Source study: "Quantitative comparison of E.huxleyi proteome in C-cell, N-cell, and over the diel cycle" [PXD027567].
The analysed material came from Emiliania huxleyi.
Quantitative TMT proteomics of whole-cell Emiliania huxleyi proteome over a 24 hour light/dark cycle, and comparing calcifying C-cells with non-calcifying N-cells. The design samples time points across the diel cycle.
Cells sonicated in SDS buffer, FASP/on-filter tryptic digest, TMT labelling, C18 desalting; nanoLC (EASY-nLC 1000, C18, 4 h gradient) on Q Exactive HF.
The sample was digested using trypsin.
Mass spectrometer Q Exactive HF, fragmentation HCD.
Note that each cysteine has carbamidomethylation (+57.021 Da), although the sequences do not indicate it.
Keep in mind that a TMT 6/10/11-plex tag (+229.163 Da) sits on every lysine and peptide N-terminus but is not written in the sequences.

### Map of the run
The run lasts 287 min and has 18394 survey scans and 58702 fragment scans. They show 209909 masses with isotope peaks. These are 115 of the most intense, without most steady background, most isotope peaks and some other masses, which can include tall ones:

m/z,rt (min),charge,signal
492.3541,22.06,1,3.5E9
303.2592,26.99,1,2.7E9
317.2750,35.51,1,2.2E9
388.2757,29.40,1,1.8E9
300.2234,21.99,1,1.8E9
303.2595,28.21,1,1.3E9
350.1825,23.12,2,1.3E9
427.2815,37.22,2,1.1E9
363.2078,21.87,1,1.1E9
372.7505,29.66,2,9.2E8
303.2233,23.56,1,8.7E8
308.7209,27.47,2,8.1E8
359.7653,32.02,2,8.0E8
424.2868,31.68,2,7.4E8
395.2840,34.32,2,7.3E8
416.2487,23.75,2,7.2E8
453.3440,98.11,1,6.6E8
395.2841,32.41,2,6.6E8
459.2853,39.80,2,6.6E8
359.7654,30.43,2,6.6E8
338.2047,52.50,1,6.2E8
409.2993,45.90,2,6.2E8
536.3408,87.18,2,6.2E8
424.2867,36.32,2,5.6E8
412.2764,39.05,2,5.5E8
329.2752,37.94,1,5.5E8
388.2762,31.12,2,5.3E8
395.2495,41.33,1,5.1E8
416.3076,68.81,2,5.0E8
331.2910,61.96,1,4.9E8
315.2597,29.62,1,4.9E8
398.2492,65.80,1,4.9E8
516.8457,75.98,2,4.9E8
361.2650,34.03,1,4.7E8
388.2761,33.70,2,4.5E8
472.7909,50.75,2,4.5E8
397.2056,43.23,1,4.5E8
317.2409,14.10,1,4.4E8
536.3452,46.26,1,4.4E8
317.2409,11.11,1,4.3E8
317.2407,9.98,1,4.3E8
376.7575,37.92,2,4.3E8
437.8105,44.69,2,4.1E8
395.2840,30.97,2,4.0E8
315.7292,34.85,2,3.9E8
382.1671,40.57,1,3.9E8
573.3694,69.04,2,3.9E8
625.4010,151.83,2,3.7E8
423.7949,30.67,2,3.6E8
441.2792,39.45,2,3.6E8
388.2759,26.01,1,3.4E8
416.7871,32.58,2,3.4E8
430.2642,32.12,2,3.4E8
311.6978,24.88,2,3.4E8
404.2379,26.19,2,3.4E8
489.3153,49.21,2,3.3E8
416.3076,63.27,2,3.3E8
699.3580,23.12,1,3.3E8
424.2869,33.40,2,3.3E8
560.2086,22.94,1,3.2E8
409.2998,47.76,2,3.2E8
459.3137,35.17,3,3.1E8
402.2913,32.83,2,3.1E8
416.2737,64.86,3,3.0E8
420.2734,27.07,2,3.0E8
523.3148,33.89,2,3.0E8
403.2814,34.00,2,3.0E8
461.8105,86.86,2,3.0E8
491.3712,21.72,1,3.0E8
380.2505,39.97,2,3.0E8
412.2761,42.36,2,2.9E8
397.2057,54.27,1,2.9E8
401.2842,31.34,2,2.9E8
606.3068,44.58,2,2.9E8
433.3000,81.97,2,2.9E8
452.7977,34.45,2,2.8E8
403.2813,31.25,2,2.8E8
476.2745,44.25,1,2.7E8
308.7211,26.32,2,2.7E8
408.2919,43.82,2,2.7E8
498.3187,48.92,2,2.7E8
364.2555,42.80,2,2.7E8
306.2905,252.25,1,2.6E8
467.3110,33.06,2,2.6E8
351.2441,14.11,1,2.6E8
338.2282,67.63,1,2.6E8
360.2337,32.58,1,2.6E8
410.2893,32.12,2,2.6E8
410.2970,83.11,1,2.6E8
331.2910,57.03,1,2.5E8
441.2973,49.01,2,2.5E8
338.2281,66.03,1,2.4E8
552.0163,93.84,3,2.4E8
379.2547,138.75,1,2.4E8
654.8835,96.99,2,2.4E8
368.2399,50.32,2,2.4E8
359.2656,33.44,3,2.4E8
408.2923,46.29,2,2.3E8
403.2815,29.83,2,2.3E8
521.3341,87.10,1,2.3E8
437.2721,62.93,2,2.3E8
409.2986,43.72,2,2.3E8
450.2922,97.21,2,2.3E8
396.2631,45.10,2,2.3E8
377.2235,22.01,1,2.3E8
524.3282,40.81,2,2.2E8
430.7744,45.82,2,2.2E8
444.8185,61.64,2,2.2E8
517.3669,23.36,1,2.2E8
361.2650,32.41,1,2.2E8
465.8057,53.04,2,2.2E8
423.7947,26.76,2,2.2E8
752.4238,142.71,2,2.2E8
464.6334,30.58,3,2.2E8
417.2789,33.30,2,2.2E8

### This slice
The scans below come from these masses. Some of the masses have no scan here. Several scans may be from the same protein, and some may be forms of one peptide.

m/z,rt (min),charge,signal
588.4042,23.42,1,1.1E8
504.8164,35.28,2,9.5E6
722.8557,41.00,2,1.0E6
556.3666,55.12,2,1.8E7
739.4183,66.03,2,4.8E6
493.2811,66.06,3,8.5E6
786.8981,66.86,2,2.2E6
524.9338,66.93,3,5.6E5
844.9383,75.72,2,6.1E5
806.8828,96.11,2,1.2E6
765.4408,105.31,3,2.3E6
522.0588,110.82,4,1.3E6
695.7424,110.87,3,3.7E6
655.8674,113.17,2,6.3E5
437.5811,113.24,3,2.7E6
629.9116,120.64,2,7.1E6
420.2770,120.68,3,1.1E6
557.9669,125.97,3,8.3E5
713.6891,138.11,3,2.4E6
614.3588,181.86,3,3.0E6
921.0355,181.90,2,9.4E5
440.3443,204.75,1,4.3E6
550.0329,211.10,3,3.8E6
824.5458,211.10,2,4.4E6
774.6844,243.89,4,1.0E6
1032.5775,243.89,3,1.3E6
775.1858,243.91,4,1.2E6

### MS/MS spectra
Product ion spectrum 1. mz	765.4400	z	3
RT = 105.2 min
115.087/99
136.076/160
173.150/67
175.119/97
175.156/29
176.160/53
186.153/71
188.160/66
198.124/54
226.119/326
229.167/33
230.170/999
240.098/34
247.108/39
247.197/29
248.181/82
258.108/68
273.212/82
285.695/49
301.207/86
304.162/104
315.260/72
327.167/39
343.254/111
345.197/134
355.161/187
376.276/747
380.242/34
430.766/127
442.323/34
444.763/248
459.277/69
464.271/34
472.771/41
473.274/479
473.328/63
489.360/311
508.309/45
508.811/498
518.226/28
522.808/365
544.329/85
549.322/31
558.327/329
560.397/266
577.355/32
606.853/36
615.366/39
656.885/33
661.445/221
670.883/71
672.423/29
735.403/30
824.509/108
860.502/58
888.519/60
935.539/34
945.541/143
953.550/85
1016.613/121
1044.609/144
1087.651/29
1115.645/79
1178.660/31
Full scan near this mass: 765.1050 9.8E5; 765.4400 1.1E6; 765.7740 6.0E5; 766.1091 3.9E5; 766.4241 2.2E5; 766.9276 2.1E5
Rank 1: DKGEGVAPQEYTAIK with an M+1 precursor (99%)
Explained peaks: 136.076 immonium Y, 198.124 internal PQ-28, 226.119 internal PQ, 230.170 whole tag, 240.098 internal QE-18, 258.108 internal QE, 345.197 b1, 355.161 internal PQE, 376.276 y1, 380.242 b3(2+), 444.763 b4(2+), 464.271 b5-18(2+), 473.274 b5(2+), 489.360 y2, 518.226 internal PQEY, 522.808 b6(2+), 544.329 internal KGE, 549.322 b7-18(2+), 558.327 b7(2+), 560.397 y3, 606.853 b8(2+), 661.445 y4, 670.883 b9(2+), 735.403 b10(2+), 824.509 y5, 888.519 b4, 935.539 y6-18, 945.541 b5, 953.550 y6, 1016.613 a6, 1044.609 b6, 1087.651 a7, 1115.645 b7, 1178.660 y8

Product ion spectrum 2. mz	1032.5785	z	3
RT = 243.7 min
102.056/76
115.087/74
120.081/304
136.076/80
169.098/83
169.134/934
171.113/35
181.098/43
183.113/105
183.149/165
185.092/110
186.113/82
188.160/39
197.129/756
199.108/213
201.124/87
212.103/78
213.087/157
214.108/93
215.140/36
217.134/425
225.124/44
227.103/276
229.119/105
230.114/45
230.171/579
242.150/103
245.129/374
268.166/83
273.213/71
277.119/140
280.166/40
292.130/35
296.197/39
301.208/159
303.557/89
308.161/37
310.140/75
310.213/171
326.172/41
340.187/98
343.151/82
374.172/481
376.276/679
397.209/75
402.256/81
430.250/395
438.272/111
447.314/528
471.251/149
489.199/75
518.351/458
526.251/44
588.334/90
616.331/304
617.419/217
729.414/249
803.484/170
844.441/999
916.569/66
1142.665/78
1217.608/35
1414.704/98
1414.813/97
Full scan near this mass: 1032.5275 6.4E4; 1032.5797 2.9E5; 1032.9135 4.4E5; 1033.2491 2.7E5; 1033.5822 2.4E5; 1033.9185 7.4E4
Rank 1: AEWIDPFEVVPVLQTPELGEVAAK (99%)
Explained peaks: 102.056 immonium E, 120.081 immonium F, 169.134 internal VP-28, 171.113 internal LG, 181.098 internal TP-18, 185.092 internal DP-28, 197.129 internal VP, 199.108 internal TP, 201.124 internal ID-28, 212.103 internal QT-18, 213.087 internal DP, 217.134 internal PF-28, 227.103 internal PE, 229.119 internal ID, 230.114 internal QT, 230.171 whole tag, 242.150 internal LQ, 245.129 internal PF, 273.213 a1, 277.119 internal FE, 296.197 internal VVP, 301.208 b1, 310.213 internal PVL, 326.172 internal IDP, 340.187 internal PEL, 374.172 internal PFE, 376.276 y1, 397.209 internal PELG, 402.256 a2, 430.250 b2, 438.272 internal PVLQ, 447.314 y2, 489.199 internal DPFE, 518.351 y3, 526.251 internal PELGE, 588.334 a3, 616.331 b3, 617.419 y4, 729.414 b4, 803.484 y6, 844.441 b5, 916.569 y7, 1142.665 y9, 1217.608 b8

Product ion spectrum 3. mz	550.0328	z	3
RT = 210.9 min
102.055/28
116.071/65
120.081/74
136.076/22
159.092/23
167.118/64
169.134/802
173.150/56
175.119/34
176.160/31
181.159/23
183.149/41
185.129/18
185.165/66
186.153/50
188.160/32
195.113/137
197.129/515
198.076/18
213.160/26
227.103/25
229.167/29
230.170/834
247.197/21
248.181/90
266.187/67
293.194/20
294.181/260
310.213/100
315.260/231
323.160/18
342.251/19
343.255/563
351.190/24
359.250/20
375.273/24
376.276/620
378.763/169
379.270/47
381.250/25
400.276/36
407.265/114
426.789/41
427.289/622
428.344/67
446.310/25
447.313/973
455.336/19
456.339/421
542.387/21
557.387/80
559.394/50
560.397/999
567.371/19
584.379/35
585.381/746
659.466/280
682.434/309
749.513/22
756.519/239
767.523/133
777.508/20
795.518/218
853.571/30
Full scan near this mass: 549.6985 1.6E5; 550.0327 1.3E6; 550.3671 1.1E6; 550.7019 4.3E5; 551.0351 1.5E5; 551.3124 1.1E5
Rank 1: LLEPLPPVLAK (99%)
Explained peaks: 102.055 immonium E, 167.118 internal PP-28, 169.134 internal PV-28, 185.129 internal LA, 185.165 internal VL-28, 195.113 internal PP, 197.129 internal PV, 213.160 internal VL, 227.103 internal EP, 230.170 whole tag, 294.181 internal PPV, 310.213 internal PVL, 315.260 a1, 343.255 b1, 359.250 y1-17, 376.276 y1, 378.763 y5(2+), 381.250 internal PVLA, 407.265 internal LPPV, 427.289 y6(2+), 428.344 a2, 447.313 y2, 456.339 b2, 542.387 y3-18, 557.387 a3, 560.397 y3, 567.371 b3-18, 585.381 b3, 659.466 y4, 682.434 b4, 756.519 y5, 767.523 a5, 777.508 b5-18, 795.518 b5, 853.571 y6

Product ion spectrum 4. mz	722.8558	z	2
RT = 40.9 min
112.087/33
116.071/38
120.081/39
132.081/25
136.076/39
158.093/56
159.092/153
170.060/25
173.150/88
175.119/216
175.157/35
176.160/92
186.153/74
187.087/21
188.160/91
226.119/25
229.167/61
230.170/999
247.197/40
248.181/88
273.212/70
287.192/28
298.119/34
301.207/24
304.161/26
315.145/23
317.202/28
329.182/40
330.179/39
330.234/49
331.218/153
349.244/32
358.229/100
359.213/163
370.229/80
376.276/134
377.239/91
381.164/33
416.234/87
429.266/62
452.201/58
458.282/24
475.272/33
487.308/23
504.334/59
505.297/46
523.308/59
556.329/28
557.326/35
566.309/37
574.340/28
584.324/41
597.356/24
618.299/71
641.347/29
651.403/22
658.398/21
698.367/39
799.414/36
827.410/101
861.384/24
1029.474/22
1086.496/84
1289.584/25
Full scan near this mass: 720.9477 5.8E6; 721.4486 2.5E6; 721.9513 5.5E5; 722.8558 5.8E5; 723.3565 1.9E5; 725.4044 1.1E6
Rank 1: EGPAGGEWQER (99%)
Explained peaks: 112.087 immonium R-17, 158.093 y1-17, 159.092 immonium W, 175.119 y1, 226.119 internal GPA, 230.170 whole tag, 304.161 y2, 331.218 a1, 359.213 b1, 416.234 b2, 556.329 a4, 566.309 b4-18, 584.324 b4, 618.299 y4, 641.347 b5, 698.367 b6, 799.414 a7, 827.410 b7, 861.384 y7, 1029.474 y9, 1086.496 y10

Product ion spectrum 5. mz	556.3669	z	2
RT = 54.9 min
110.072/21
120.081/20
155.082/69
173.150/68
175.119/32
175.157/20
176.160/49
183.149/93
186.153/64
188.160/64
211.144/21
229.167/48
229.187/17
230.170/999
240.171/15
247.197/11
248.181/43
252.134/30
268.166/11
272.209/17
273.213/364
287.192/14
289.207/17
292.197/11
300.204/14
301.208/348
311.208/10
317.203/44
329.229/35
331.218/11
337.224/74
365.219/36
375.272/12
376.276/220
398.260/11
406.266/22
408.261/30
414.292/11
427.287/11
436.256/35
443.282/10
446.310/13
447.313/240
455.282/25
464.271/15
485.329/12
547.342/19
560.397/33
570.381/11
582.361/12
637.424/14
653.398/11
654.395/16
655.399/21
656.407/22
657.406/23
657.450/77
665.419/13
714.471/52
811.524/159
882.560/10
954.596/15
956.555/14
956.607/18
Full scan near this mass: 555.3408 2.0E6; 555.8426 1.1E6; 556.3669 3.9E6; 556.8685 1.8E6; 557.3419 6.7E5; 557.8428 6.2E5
Rank 1: APGPIAK (99%)
Explained peaks: 155.082 internal PG, 183.149 internal PI-28, 211.144 internal PI, 230.170 whole tag, 252.134 internal PGP, 268.166 internal GPI, 273.213 a1, 301.208 b1, 329.229 y4(2+), 365.219 internal PGPI, 376.276 y1, 398.260 b2, 406.266 y6(2+), 427.287 a3, 436.256 internal PGPIA, 447.313 y2, 455.282 b3, 560.397 y3, 637.424 a5, 657.450 y4, 665.419 b5, 714.471 y5, 811.524 y6

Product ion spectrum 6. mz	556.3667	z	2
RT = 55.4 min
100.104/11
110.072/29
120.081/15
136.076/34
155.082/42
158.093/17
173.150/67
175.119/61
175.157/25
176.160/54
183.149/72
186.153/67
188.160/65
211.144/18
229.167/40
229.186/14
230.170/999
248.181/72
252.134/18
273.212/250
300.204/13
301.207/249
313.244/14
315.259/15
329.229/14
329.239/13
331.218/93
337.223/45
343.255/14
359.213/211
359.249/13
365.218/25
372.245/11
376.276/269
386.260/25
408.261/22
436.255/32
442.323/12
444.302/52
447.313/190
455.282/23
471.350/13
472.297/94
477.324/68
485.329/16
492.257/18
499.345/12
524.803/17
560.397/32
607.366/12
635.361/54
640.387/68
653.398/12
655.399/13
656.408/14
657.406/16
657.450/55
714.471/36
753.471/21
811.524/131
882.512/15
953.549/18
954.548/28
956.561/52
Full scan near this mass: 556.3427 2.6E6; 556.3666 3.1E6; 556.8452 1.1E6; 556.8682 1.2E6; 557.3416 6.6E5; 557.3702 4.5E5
Same precursor as scan 5. Shared peaks include scan 5's b3, y1, y2, y3, y4, y4(2+), y5 and y6.
Rank 1: APGPIAK (99%)
Explained peaks: 230.170 whole tag, 252.134 internal PGP, 273.212 a1, 301.207 b1, 329.229 y4(2+), 359.249 y1-17, 365.218 internal PGPI, 376.276 y1, 436.255 internal PGPIA, 447.313 y2, 455.282 b3, 560.397 y3, 657.450 y4, 714.471 y5, 811.524 y6

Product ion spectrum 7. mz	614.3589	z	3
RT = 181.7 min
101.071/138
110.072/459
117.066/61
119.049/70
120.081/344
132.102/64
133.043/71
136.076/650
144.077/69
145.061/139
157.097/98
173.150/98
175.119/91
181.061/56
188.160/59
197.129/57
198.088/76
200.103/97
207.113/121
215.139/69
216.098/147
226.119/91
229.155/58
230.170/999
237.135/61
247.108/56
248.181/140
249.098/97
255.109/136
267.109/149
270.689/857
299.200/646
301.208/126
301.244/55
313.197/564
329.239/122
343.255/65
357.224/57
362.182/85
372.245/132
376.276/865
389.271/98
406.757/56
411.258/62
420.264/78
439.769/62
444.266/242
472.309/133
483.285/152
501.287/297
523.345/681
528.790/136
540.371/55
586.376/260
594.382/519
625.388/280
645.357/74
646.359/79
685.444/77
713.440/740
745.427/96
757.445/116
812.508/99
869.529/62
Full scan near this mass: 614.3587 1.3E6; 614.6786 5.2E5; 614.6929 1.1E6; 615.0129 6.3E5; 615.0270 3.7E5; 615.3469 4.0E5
Rank 1: VDGLVVGSQYAFK (99%)
Explained peaks: 101.071 immonium Q, 120.081 immonium F, 136.076 immonium Y, 230.170 whole tag, 301.244 a1, 329.239 b1, 376.276 y1, 444.266 b2, 501.287 b3, 523.345 y2, 594.382 y3, 685.444 a5, 713.440 b5, 757.445 y4, 812.508 b6, 869.529 b7

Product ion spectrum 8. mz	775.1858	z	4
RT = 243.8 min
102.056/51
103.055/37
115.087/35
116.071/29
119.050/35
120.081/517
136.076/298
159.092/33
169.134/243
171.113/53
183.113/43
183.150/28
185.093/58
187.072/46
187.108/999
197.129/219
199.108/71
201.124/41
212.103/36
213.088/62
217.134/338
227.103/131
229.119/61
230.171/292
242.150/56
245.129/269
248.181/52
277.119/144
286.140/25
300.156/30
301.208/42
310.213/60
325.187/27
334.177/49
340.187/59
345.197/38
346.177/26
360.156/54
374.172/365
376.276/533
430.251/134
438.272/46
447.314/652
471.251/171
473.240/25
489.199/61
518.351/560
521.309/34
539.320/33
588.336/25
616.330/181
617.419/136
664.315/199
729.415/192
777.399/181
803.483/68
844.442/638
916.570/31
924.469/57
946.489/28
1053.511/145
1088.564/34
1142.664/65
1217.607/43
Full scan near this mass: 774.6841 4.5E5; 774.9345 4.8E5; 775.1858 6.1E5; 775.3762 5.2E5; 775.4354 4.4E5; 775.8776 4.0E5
Rank 1: AEWIDPFEVVPVLQTPELGEVAAK with an M+2 precursor (99%)
Explained peaks: 102.056 immonium E, 120.081 immonium F, 159.092 immonium W, 169.134 internal VP-28, 171.113 internal LG, 185.093 internal DP-28, 187.072 internal GE, 197.129 internal VP, 199.108 internal TP, 201.124 internal ID-28, 213.088 internal DP, 217.134 internal PF-28, 227.103 internal PE, 229.119 internal ID, 230.171 whole tag, 242.150 internal LQ, 245.129 internal PF, 277.119 internal FE, 286.140 internal GEV, 300.156 internal ELG, 301.208 b1, 310.213 internal PVL, 340.187 internal PEL, 360.156 internal DPF, 374.172 internal PFE, 376.276 y1, 430.251 b2, 438.272 internal PVLQ, 447.314 y2, 473.240 internal IDPF, 489.199 internal DPFE, 518.351 y3, 539.320 internal PVLQT, 588.336 a3, 616.330 b3, 617.419 y4, 729.415 b4, 803.483 y6, 844.442 b5, 916.570 y7, 1088.564 b7, 1142.664 y9, 1217.607 b8

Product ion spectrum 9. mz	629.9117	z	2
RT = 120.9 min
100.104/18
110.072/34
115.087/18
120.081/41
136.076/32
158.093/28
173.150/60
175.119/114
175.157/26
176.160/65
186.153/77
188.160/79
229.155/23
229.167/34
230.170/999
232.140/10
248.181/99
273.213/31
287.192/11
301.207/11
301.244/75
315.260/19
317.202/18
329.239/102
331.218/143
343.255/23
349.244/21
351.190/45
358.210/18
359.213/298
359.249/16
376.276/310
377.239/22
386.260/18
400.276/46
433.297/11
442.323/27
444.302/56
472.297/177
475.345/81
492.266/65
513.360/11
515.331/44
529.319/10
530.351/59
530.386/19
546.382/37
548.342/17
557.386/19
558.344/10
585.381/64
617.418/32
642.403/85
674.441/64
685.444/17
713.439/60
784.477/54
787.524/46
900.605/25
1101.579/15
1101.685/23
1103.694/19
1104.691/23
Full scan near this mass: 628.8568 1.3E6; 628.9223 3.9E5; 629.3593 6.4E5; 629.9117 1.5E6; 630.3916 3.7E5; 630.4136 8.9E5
Rank 1: ELLGAAVK (99%)
Explained peaks: 230.170 whole tag, 331.218 a1, 359.213 b1, 359.249 y1-17, 376.276 y1, 444.302 a2, 472.297 b2, 475.345 y2, 546.382 y3, 557.386 a3, 585.381 b3, 617.418 y4, 642.403 b4, 674.441 y5, 685.444 a5, 713.439 b5, 784.477 b6, 787.524 y6, 900.605 y7

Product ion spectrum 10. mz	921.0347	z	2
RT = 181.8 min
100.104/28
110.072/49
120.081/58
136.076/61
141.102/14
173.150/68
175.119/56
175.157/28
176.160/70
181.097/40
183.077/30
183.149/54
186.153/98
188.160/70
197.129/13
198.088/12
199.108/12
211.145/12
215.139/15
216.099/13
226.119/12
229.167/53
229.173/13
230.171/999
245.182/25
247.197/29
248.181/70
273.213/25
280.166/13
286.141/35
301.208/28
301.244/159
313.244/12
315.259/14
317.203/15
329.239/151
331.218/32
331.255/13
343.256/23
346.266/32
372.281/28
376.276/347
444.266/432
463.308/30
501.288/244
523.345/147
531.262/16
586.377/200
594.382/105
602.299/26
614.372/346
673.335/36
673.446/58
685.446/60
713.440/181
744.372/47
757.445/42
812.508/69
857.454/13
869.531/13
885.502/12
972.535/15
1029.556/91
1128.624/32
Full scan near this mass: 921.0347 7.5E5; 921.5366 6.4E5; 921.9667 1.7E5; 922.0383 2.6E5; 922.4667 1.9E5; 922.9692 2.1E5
Same neutral mass as scan 7, in a different charge state and at about the same time. The peaks in common include scan 7's b3, b5, b6, b7, y1, y2, y3 and y4.
Rank 1: VDGLVVGSQYAFK (99%)
Explained peaks: 120.081 immonium F, 136.076 immonium Y, 198.088 internal SQ-18, 216.099 internal SQ, 230.171 whole tag, 286.141 internal DGL, 301.244 a1, 329.239 b1, 376.276 y1, 444.266 b2, 501.288 b3, 523.345 y2, 586.377 a4, 594.382 y3, 614.372 b4, 685.446 a5, 713.440 b5, 757.445 y4, 812.508 b6, 869.531 b7, 885.502 y5, 972.535 y6, 1029.556 y7, 1128.624 y8

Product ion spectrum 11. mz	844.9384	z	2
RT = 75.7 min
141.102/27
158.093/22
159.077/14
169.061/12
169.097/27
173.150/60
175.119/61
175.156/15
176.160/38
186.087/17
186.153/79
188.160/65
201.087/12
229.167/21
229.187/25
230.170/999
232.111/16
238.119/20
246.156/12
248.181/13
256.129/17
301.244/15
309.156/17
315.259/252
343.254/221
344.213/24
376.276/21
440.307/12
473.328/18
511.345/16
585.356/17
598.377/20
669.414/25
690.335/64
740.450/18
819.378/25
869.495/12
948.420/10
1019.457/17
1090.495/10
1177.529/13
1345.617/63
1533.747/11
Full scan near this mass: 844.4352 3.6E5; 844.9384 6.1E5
Rank 1: LPASAAEEGQCVAR with an M+1 precursor (99%)
Explained peaks: 158.093 y1-17, 175.119 y1, 230.170 whole tag, 238.119 internal PAS-18, 246.156 y2, 256.129 internal PAS, 315.259 a1, 343.254 b1, 440.307 b2, 511.345 b3, 598.377 b4, 669.414 b5, 690.335 y6, 740.450 b6, 819.378 y7, 869.495 b7, 948.420 y8, 1019.457 y9, 1090.495 y10, 1177.529 y11, 1345.617 y13

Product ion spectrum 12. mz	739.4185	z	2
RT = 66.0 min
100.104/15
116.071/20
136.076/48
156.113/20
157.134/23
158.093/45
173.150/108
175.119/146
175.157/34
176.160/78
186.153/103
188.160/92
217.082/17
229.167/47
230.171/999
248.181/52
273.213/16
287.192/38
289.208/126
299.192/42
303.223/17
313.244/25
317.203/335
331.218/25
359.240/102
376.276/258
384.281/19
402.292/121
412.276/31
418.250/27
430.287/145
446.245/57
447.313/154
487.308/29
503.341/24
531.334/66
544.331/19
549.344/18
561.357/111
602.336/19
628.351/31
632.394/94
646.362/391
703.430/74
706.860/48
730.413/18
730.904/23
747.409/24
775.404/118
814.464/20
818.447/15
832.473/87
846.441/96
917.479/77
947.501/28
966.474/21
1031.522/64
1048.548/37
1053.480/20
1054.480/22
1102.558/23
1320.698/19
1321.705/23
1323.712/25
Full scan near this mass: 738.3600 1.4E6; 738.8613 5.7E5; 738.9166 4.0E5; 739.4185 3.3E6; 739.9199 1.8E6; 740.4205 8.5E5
Rank 1: SLTDEAANAK (99%)
Explained peaks: 217.082 internal TD, 230.171 whole tag, 289.208 a1, 317.203 b1, 376.276 y1, 402.292 a2, 412.276 b2-18, 430.287 b2, 447.313 y2, 503.341 a3, 531.334 b3, 544.331 y3-17, 561.357 y3, 628.351 b4-18, 632.394 y4, 646.362 b4, 703.430 y5, 730.413 precursor-18(2+), 730.904 precursor-17(2+), 747.409 a5, 775.404 b5, 814.464 y6-18, 818.447 a6, 832.473 y6, 846.441 b6, 917.479 b7, 947.501 y7, 1031.522 b8, 1048.548 y8, 1102.558 b9

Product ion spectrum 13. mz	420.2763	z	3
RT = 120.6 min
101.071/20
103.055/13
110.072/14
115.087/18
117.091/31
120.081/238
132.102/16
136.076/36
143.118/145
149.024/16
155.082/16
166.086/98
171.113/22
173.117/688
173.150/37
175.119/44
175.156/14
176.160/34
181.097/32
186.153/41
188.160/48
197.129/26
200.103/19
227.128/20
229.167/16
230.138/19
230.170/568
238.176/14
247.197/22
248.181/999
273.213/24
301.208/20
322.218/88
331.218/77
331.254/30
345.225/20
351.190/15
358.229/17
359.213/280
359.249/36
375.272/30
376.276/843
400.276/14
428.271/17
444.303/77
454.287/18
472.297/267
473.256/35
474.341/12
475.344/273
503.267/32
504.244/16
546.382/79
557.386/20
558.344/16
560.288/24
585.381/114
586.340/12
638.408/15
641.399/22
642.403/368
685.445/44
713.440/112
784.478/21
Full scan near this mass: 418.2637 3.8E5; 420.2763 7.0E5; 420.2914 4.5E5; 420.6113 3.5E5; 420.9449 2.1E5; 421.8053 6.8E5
Same neutral mass as scan 9, at another charge and at about the same time. The peaks in common include scan 9's b2, b3, b4, b5, b6, y1, y2 and y3.
Rank 1: ELLGAAVK (99%)
Explained peaks: 143.118 internal LG-28, 171.113 internal LG, 200.103 internal GAA, 230.170 whole tag, 238.176 y2(2+), 331.218 a1, 359.213 b1, 359.249 y1-17, 376.276 y1, 444.303 a2, 454.287 b2-18, 472.297 b2, 475.344 y2, 546.382 y3, 557.386 a3, 585.381 b3, 642.403 b4, 685.445 a5, 713.440 b5, 784.478 b6

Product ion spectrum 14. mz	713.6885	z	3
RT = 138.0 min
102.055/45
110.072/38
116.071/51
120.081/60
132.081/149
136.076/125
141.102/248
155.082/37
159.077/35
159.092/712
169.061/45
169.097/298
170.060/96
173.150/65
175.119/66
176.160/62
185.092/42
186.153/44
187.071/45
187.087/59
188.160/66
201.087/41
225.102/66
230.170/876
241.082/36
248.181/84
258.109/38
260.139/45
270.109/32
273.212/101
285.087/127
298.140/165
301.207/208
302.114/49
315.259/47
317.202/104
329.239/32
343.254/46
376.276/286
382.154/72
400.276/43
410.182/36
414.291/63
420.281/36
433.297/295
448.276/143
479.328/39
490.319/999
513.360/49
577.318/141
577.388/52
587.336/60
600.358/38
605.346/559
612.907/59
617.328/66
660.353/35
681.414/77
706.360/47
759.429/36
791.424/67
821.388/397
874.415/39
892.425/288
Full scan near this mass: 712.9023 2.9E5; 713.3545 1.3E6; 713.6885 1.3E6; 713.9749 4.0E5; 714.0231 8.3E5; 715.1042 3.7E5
Rank 1: AFEEDAPAEGTWDGGK with an M+1 precursor (99%)
Explained peaks: 102.055 immonium E, 120.081 immonium F, 141.102 internal AP-28, 159.077 internal GT, 159.092 immonium W, 169.097 internal AP, 187.071 internal DA, 201.087 internal AE, 230.170 whole tag, 258.109 internal AEG, 273.212 a1, 298.140 internal PAE, 301.207 b1, 302.114 internal WD, 376.276 y1, 420.281 a2, 433.297 y2, 448.276 b2, 490.319 y3, 577.318 b3, 587.336 y4-18, 605.346 y4, 706.360 b4, 791.424 y5, 821.388 b5, 874.415 b6-18, 892.425 b6

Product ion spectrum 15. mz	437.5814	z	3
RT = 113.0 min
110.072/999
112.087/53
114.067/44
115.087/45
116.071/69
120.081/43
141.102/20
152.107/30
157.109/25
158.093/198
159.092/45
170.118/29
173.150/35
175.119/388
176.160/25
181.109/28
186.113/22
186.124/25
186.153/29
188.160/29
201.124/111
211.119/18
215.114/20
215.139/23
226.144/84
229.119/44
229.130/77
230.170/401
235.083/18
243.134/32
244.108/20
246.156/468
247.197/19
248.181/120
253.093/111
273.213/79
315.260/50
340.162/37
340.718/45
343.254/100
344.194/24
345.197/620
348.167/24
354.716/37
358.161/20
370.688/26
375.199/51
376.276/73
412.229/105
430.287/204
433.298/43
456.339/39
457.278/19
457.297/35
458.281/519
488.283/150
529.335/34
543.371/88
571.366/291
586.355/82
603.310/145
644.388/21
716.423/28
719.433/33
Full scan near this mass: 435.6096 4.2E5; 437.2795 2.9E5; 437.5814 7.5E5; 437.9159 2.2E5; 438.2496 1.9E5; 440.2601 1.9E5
Rank 1: DLLHDIEAR (99%)
Explained peaks: 110.072 immonium H, 112.087 immonium R-17, 157.109 y1-18, 158.093 y1-17, 175.119 y1, 201.124 internal DI-28, 215.139 internal IE-28, 229.119 internal DI, 229.130 y2-17, 230.170 whole tag, 243.134 internal IE, 246.156 y2, 253.093 internal HD, 345.197 b1, 354.716 b4(2+), 358.161 internal DIE, 370.688 y6(2+), 375.199 y3, 412.229 b5(2+), 430.287 a2, 458.281 b2, 488.283 y4, 543.371 a3, 571.366 b3, 603.310 y5

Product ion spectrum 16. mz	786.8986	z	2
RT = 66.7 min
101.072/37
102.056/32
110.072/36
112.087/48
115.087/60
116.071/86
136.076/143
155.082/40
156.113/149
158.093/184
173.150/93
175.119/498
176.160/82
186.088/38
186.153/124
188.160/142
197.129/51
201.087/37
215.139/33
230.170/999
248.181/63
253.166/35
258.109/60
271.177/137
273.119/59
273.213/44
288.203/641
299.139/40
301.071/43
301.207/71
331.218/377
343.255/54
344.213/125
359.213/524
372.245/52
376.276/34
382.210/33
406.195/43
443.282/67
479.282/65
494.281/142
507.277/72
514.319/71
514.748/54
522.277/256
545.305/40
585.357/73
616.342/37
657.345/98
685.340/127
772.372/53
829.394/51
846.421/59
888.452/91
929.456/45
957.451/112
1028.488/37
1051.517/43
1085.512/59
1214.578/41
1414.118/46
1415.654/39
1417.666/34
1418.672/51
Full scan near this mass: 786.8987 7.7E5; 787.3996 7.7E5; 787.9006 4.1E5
Rank 1: EYYSGQAGAELR (99%)
Explained peaks: 101.072 immonium Q, 102.056 immonium E, 112.087 immonium R-17, 136.076 immonium Y, 158.093 y1-17, 175.119 y1, 186.088 internal GQ, 201.087 internal AE, 230.170 whole tag, 258.109 internal GAE, 271.177 y2-17, 273.119 internal SGQ, 288.203 y2, 331.218 a1, 359.213 b1, 494.281 a2, 522.277 b2, 545.305 y5, 616.342 y6, 657.345 a3, 685.340 b3, 772.372 b4, 829.394 b5, 888.452 y9, 929.456 a6, 957.451 b6, 1028.488 b7, 1051.517 y10, 1085.512 b8, 1214.578 y11

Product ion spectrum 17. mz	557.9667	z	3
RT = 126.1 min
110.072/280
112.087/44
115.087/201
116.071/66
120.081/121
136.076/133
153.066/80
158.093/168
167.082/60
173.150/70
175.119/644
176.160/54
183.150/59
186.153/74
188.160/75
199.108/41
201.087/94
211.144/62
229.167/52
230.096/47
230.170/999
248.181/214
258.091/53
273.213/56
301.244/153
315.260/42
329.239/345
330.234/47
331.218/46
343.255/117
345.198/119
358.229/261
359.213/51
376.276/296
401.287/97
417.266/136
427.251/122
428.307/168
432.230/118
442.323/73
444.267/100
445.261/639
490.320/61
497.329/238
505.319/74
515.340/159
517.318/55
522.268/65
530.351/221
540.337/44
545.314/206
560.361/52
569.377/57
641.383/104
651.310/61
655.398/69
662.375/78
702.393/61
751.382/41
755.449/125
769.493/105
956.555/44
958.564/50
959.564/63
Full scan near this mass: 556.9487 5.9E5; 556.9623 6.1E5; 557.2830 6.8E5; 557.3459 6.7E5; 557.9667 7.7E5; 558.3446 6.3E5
Rank 1: TGGLM[+15.9949]HQWDILR (30%)
Explained peaks: 110.072 immonium H, 112.087 immonium R-17, 158.093 y1-17, 175.119 y1, 230.170 whole tag, 331.218 b1, 401.287 y3, 417.266 a3, 427.251 b3-18, 445.261 b3, 540.337 b4-18, 641.383 b5-64, 702.393 y5
Further peaks fit a co-eluting peptide: VVSM[+15.9949]PCVEAFER [z=3] - 428.307 b2, 515.340 b3, 522.268 y4, 651.310 y5, 662.375 b4

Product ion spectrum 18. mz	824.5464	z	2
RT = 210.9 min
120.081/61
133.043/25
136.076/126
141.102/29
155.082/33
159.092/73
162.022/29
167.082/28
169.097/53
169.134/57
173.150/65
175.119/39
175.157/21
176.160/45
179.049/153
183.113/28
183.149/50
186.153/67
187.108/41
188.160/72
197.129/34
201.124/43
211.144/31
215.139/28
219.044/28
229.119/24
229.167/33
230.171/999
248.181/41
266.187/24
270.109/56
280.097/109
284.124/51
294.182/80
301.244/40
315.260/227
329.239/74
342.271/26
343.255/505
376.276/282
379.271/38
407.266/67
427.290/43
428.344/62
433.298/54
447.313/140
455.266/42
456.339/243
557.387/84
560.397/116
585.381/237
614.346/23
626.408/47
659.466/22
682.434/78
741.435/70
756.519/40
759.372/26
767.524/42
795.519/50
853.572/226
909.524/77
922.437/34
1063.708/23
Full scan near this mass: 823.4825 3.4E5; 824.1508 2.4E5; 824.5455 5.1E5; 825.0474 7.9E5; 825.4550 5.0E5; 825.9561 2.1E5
The same neutral mass as scan 3, at another charge and at about the same time. Shared peaks include that scan's b5, y1, y2, y3, y4, y5, y6 and y6(2+).
Rank 1: LLEPLPPVLAK (99%)
Explained peaks: 169.134 internal PV-28, 183.149 internal PL-28, 197.129 internal PV, 211.144 internal PL, 230.171 whole tag, 294.182 internal PPV, 315.260 a1, 343.255 b1, 376.276 y1, 407.266 internal LPPV, 427.290 y6(2+), 428.344 a2, 447.313 y2, 456.339 b2, 557.387 a3, 560.397 y3, 585.381 b3, 659.466 y4, 682.434 b4, 756.519 y5, 767.524 a5, 795.519 b5, 853.572 y6, 1063.708 y8

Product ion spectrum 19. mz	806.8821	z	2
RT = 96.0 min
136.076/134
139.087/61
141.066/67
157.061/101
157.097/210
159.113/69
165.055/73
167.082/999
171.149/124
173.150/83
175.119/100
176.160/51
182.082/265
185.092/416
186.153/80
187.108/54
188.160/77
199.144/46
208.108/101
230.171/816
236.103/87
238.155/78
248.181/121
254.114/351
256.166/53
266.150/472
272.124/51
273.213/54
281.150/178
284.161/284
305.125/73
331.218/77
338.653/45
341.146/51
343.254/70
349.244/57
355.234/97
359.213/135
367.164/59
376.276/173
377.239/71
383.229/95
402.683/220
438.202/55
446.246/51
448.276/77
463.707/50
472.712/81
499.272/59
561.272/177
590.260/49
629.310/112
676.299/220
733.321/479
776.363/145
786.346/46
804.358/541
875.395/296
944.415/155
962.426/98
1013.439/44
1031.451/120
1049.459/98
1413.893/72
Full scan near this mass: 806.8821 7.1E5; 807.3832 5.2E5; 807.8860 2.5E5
Rank 1: ESDDGAASSPSVVY (99%)
Explained peaks: 136.076 immonium Y, 182.082 y1, 230.171 whole tag, 254.114 internal SSP-18, 266.150 internal PSV-18, 272.124 internal SSP, 281.150 y2, 284.161 internal PSV, 331.218 a1, 359.213 b1, 383.229 internal PSVV, 446.246 b2, 561.272 b3, 676.299 b4, 733.321 b5, 776.363 a6, 786.346 b6-18, 804.358 b6, 875.395 b7, 944.415 b8-18, 962.426 b8, 1031.451 b9-18, 1049.459 b9

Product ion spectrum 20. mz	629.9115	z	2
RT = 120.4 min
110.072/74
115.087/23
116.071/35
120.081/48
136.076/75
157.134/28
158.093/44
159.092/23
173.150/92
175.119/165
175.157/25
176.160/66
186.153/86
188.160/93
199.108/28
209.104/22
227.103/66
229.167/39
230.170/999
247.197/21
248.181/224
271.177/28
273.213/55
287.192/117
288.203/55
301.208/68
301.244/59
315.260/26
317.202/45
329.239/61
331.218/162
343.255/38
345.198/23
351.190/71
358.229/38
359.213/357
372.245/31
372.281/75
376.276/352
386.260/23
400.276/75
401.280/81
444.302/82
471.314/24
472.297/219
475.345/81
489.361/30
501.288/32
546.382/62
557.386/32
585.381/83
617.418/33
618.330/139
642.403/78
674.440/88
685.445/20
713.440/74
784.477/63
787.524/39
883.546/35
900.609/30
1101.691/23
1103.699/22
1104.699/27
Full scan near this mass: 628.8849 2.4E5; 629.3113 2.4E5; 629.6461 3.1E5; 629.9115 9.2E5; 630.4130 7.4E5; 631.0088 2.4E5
The same precursor as scan 9. Recurring here: scan 9's b6, y1, y2, y3, y4, y5, y6 and y7.
Rank 1: ELLGAAVK (99%)
Explained peaks: 230.170 whole tag, 331.218 a1, 359.213 b1, 376.276 y1, 444.302 a2, 472.297 b2, 475.345 y2, 546.382 y3, 557.386 a3, 585.381 b3, 617.418 y4, 642.403 b4, 674.440 y5, 685.445 a5, 713.440 b5, 784.477 b6, 787.524 y6, 883.546 b7, 900.609 y7

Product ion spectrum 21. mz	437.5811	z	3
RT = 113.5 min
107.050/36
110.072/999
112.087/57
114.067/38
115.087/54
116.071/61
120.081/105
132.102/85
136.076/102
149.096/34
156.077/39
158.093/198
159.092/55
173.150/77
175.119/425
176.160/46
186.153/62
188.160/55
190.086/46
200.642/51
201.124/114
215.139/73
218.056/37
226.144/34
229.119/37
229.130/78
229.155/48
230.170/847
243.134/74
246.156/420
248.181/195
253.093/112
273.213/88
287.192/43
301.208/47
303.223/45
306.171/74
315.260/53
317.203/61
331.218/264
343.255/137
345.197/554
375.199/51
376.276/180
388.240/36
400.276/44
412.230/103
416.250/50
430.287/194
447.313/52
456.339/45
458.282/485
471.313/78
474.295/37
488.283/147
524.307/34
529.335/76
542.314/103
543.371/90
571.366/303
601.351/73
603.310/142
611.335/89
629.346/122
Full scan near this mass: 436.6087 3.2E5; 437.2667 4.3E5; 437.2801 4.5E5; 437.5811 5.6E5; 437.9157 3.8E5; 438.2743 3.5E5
The same precursor as scan 15. Recurring here: scan 15's b2, b3, b5(2+), y1, y2, y3, y4 and y5.
Rank 1: DLLHDIEAR (99%)
Explained peaks: 110.072 immonium H, 112.087 immonium R-17, 158.093 y1-17, 175.119 y1, 201.124 internal DI-28, 215.139 internal IE-28, 229.119 internal DI, 229.130 y2-17, 230.170 whole tag, 243.134 internal IE, 246.156 y2, 253.093 internal HD, 317.203 a1, 345.197 b1, 375.199 y3, 412.230 b5(2+), 430.287 a2, 458.282 b2, 488.283 y4, 543.371 a3, 571.366 b3, 603.310 y5

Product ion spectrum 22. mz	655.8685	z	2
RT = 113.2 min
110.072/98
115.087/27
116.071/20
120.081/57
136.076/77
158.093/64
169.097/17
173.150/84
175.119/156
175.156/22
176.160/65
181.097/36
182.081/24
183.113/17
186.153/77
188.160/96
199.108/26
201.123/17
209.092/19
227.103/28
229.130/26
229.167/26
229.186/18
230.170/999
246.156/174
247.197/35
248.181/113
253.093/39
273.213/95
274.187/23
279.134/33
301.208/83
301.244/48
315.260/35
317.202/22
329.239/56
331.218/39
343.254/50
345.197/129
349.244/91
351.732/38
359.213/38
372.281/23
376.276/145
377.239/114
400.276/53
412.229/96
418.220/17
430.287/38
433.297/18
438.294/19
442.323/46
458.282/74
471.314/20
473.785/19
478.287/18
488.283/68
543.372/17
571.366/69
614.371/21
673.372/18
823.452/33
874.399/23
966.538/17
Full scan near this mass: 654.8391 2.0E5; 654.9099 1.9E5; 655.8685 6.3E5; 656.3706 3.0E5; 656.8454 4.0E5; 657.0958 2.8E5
The same neutral mass as scan 15, in a different charge state and at about the same time. Shared peaks include that scan's b1, b2, b3, b5(2+), y1, y2 and y4.
Rank 1: DLLHDIEAR (99%)
Explained peaks: 110.072 immonium H, 158.093 y1-17, 175.119 y1, 229.130 y2-17, 230.170 whole tag, 246.156 y2, 317.202 a1, 345.197 b1, 412.229 b5(2+), 430.287 a2, 458.282 b2, 488.283 y4, 543.372 a3, 571.366 b3, 823.452 b5, 966.538 y8

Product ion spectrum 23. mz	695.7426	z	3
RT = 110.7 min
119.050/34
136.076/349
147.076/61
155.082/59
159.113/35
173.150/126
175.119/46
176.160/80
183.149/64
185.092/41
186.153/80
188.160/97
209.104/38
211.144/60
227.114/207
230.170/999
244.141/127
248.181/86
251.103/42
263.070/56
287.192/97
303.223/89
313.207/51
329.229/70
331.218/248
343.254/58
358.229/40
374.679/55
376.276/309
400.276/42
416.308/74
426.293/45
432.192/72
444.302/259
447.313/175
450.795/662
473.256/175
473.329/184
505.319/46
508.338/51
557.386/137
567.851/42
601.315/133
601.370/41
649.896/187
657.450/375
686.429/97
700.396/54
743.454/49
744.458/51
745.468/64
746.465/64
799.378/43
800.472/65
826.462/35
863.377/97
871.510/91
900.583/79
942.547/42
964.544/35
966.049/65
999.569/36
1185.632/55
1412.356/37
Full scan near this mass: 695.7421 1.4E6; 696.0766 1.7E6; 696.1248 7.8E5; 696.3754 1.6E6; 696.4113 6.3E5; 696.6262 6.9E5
Rank 1: TLLEGGAAGADSRPLAK (99%)
Explained peaks: 183.149 internal PL-28, 211.144 internal PL, 230.170 whole tag, 244.141 internal SR, 303.223 a1, 329.229 y4(2+), 331.218 b1, 376.276 y1, 416.308 a2, 426.293 b2-18, 444.302 b2, 447.313 y2, 450.795 y6(2+), 557.386 b3, 657.450 y4, 686.429 b4, 700.396 y13(2+), 743.454 b5, 800.472 b6, 871.510 b7, 900.583 y6, 942.547 b8, 999.569 b9, 1185.632 b11

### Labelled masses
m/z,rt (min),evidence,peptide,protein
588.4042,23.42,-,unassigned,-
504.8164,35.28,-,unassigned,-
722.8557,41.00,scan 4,EGPAGGEWQER,leucine--tRNA ligase (R1FGC6)
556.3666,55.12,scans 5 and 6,APGPIAK,Uncharacterized protein (R1EQ84)
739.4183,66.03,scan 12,SLTDEAANAK,Uncharacterized protein (R1EQ84)
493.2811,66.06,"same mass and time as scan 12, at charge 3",SLTDEAANAK,Uncharacterized protein (R1EQ84)
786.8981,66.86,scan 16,EYYSGQAGAELR,leucine--tRNA ligase (R1FGC6)
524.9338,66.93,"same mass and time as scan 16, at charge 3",EYYSGQAGAELR,leucine--tRNA ligase (R1FGC6)
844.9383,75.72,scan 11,LPASAAEEGQCVAR with an M+1 precursor,leucine--tRNA ligase (R1FGC6)
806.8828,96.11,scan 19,ESDDGAASSPSVVY,Uncharacterized protein (R1EQ84)
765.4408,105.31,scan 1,DKGEGVAPQEYTAIK with an M+1 precursor,leucine--tRNA ligase (R1FGC6)
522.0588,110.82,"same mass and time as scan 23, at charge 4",TLLEGGAAGADSRPLAK,leucine--tRNA ligase (R1FGC6)
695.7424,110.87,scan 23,TLLEGGAAGADSRPLAK,leucine--tRNA ligase (R1FGC6)
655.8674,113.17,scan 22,DLLHDIEAR,leucine--tRNA ligase (R1FGC6)
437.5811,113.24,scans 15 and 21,DLLHDIEAR,leucine--tRNA ligase (R1FGC6)
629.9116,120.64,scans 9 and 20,ELLGAAVK,leucine--tRNA ligase (R1FGC6)
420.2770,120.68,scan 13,ELLGAAVK,leucine--tRNA ligase (R1FGC6)
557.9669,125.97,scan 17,TGGLM[+15.9949]HQWDILR (only a guess),"leucine--tRNA ligase (R1FGC6), if the peptide is right"
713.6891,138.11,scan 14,AFEEDAPAEGTWDGGK with an M+1 precursor,leucine--tRNA ligase (R1FGC6)
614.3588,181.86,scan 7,VDGLVVGSQYAFK,leucine--tRNA ligase (R1FGC6)
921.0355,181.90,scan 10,VDGLVVGSQYAFK,leucine--tRNA ligase (R1FGC6)
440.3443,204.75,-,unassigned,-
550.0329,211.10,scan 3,LLEPLPPVLAK,leucine--tRNA ligase (R1FGC6)
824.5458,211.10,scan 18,LLEPLPPVLAK,leucine--tRNA ligase (R1FGC6)
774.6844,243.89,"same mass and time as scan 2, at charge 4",AEWIDPFEVVPVLQTPELGEVAAK,leucine--tRNA ligase (R1FGC6)
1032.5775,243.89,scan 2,AEWIDPFEVVPVLQTPELGEVAAK,leucine--tRNA ligase (R1FGC6)
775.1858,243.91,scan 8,AEWIDPFEVVPVLQTPELGEVAAK with an M+2 precursor,leucine--tRNA ligase (R1FGC6)

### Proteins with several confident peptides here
- Scans 1, 2, 3, 4, 7, 8, 9, 10, 11, 13, 14, 15, 16, 18, 20, 21, 22 and 23: 11 peptides of leucine--tRNA ligase (EMIHUDRAFT_462265, R1FGC6). These scans cover residues 36-44, 54-69, 185-195, 198-224, 227-243, 386-400, 403-413, 457-464 and 523-558 of its 1206 residues. Scan 17 may belong here too.
- Scans 5, 6, 12 and 19: 3 peptides of Uncharacterized protein (EMIHUDRAFT_435279, R1EQ84). These scans cover residues 12-21, 191-197 and 210-223 of its 223 residues.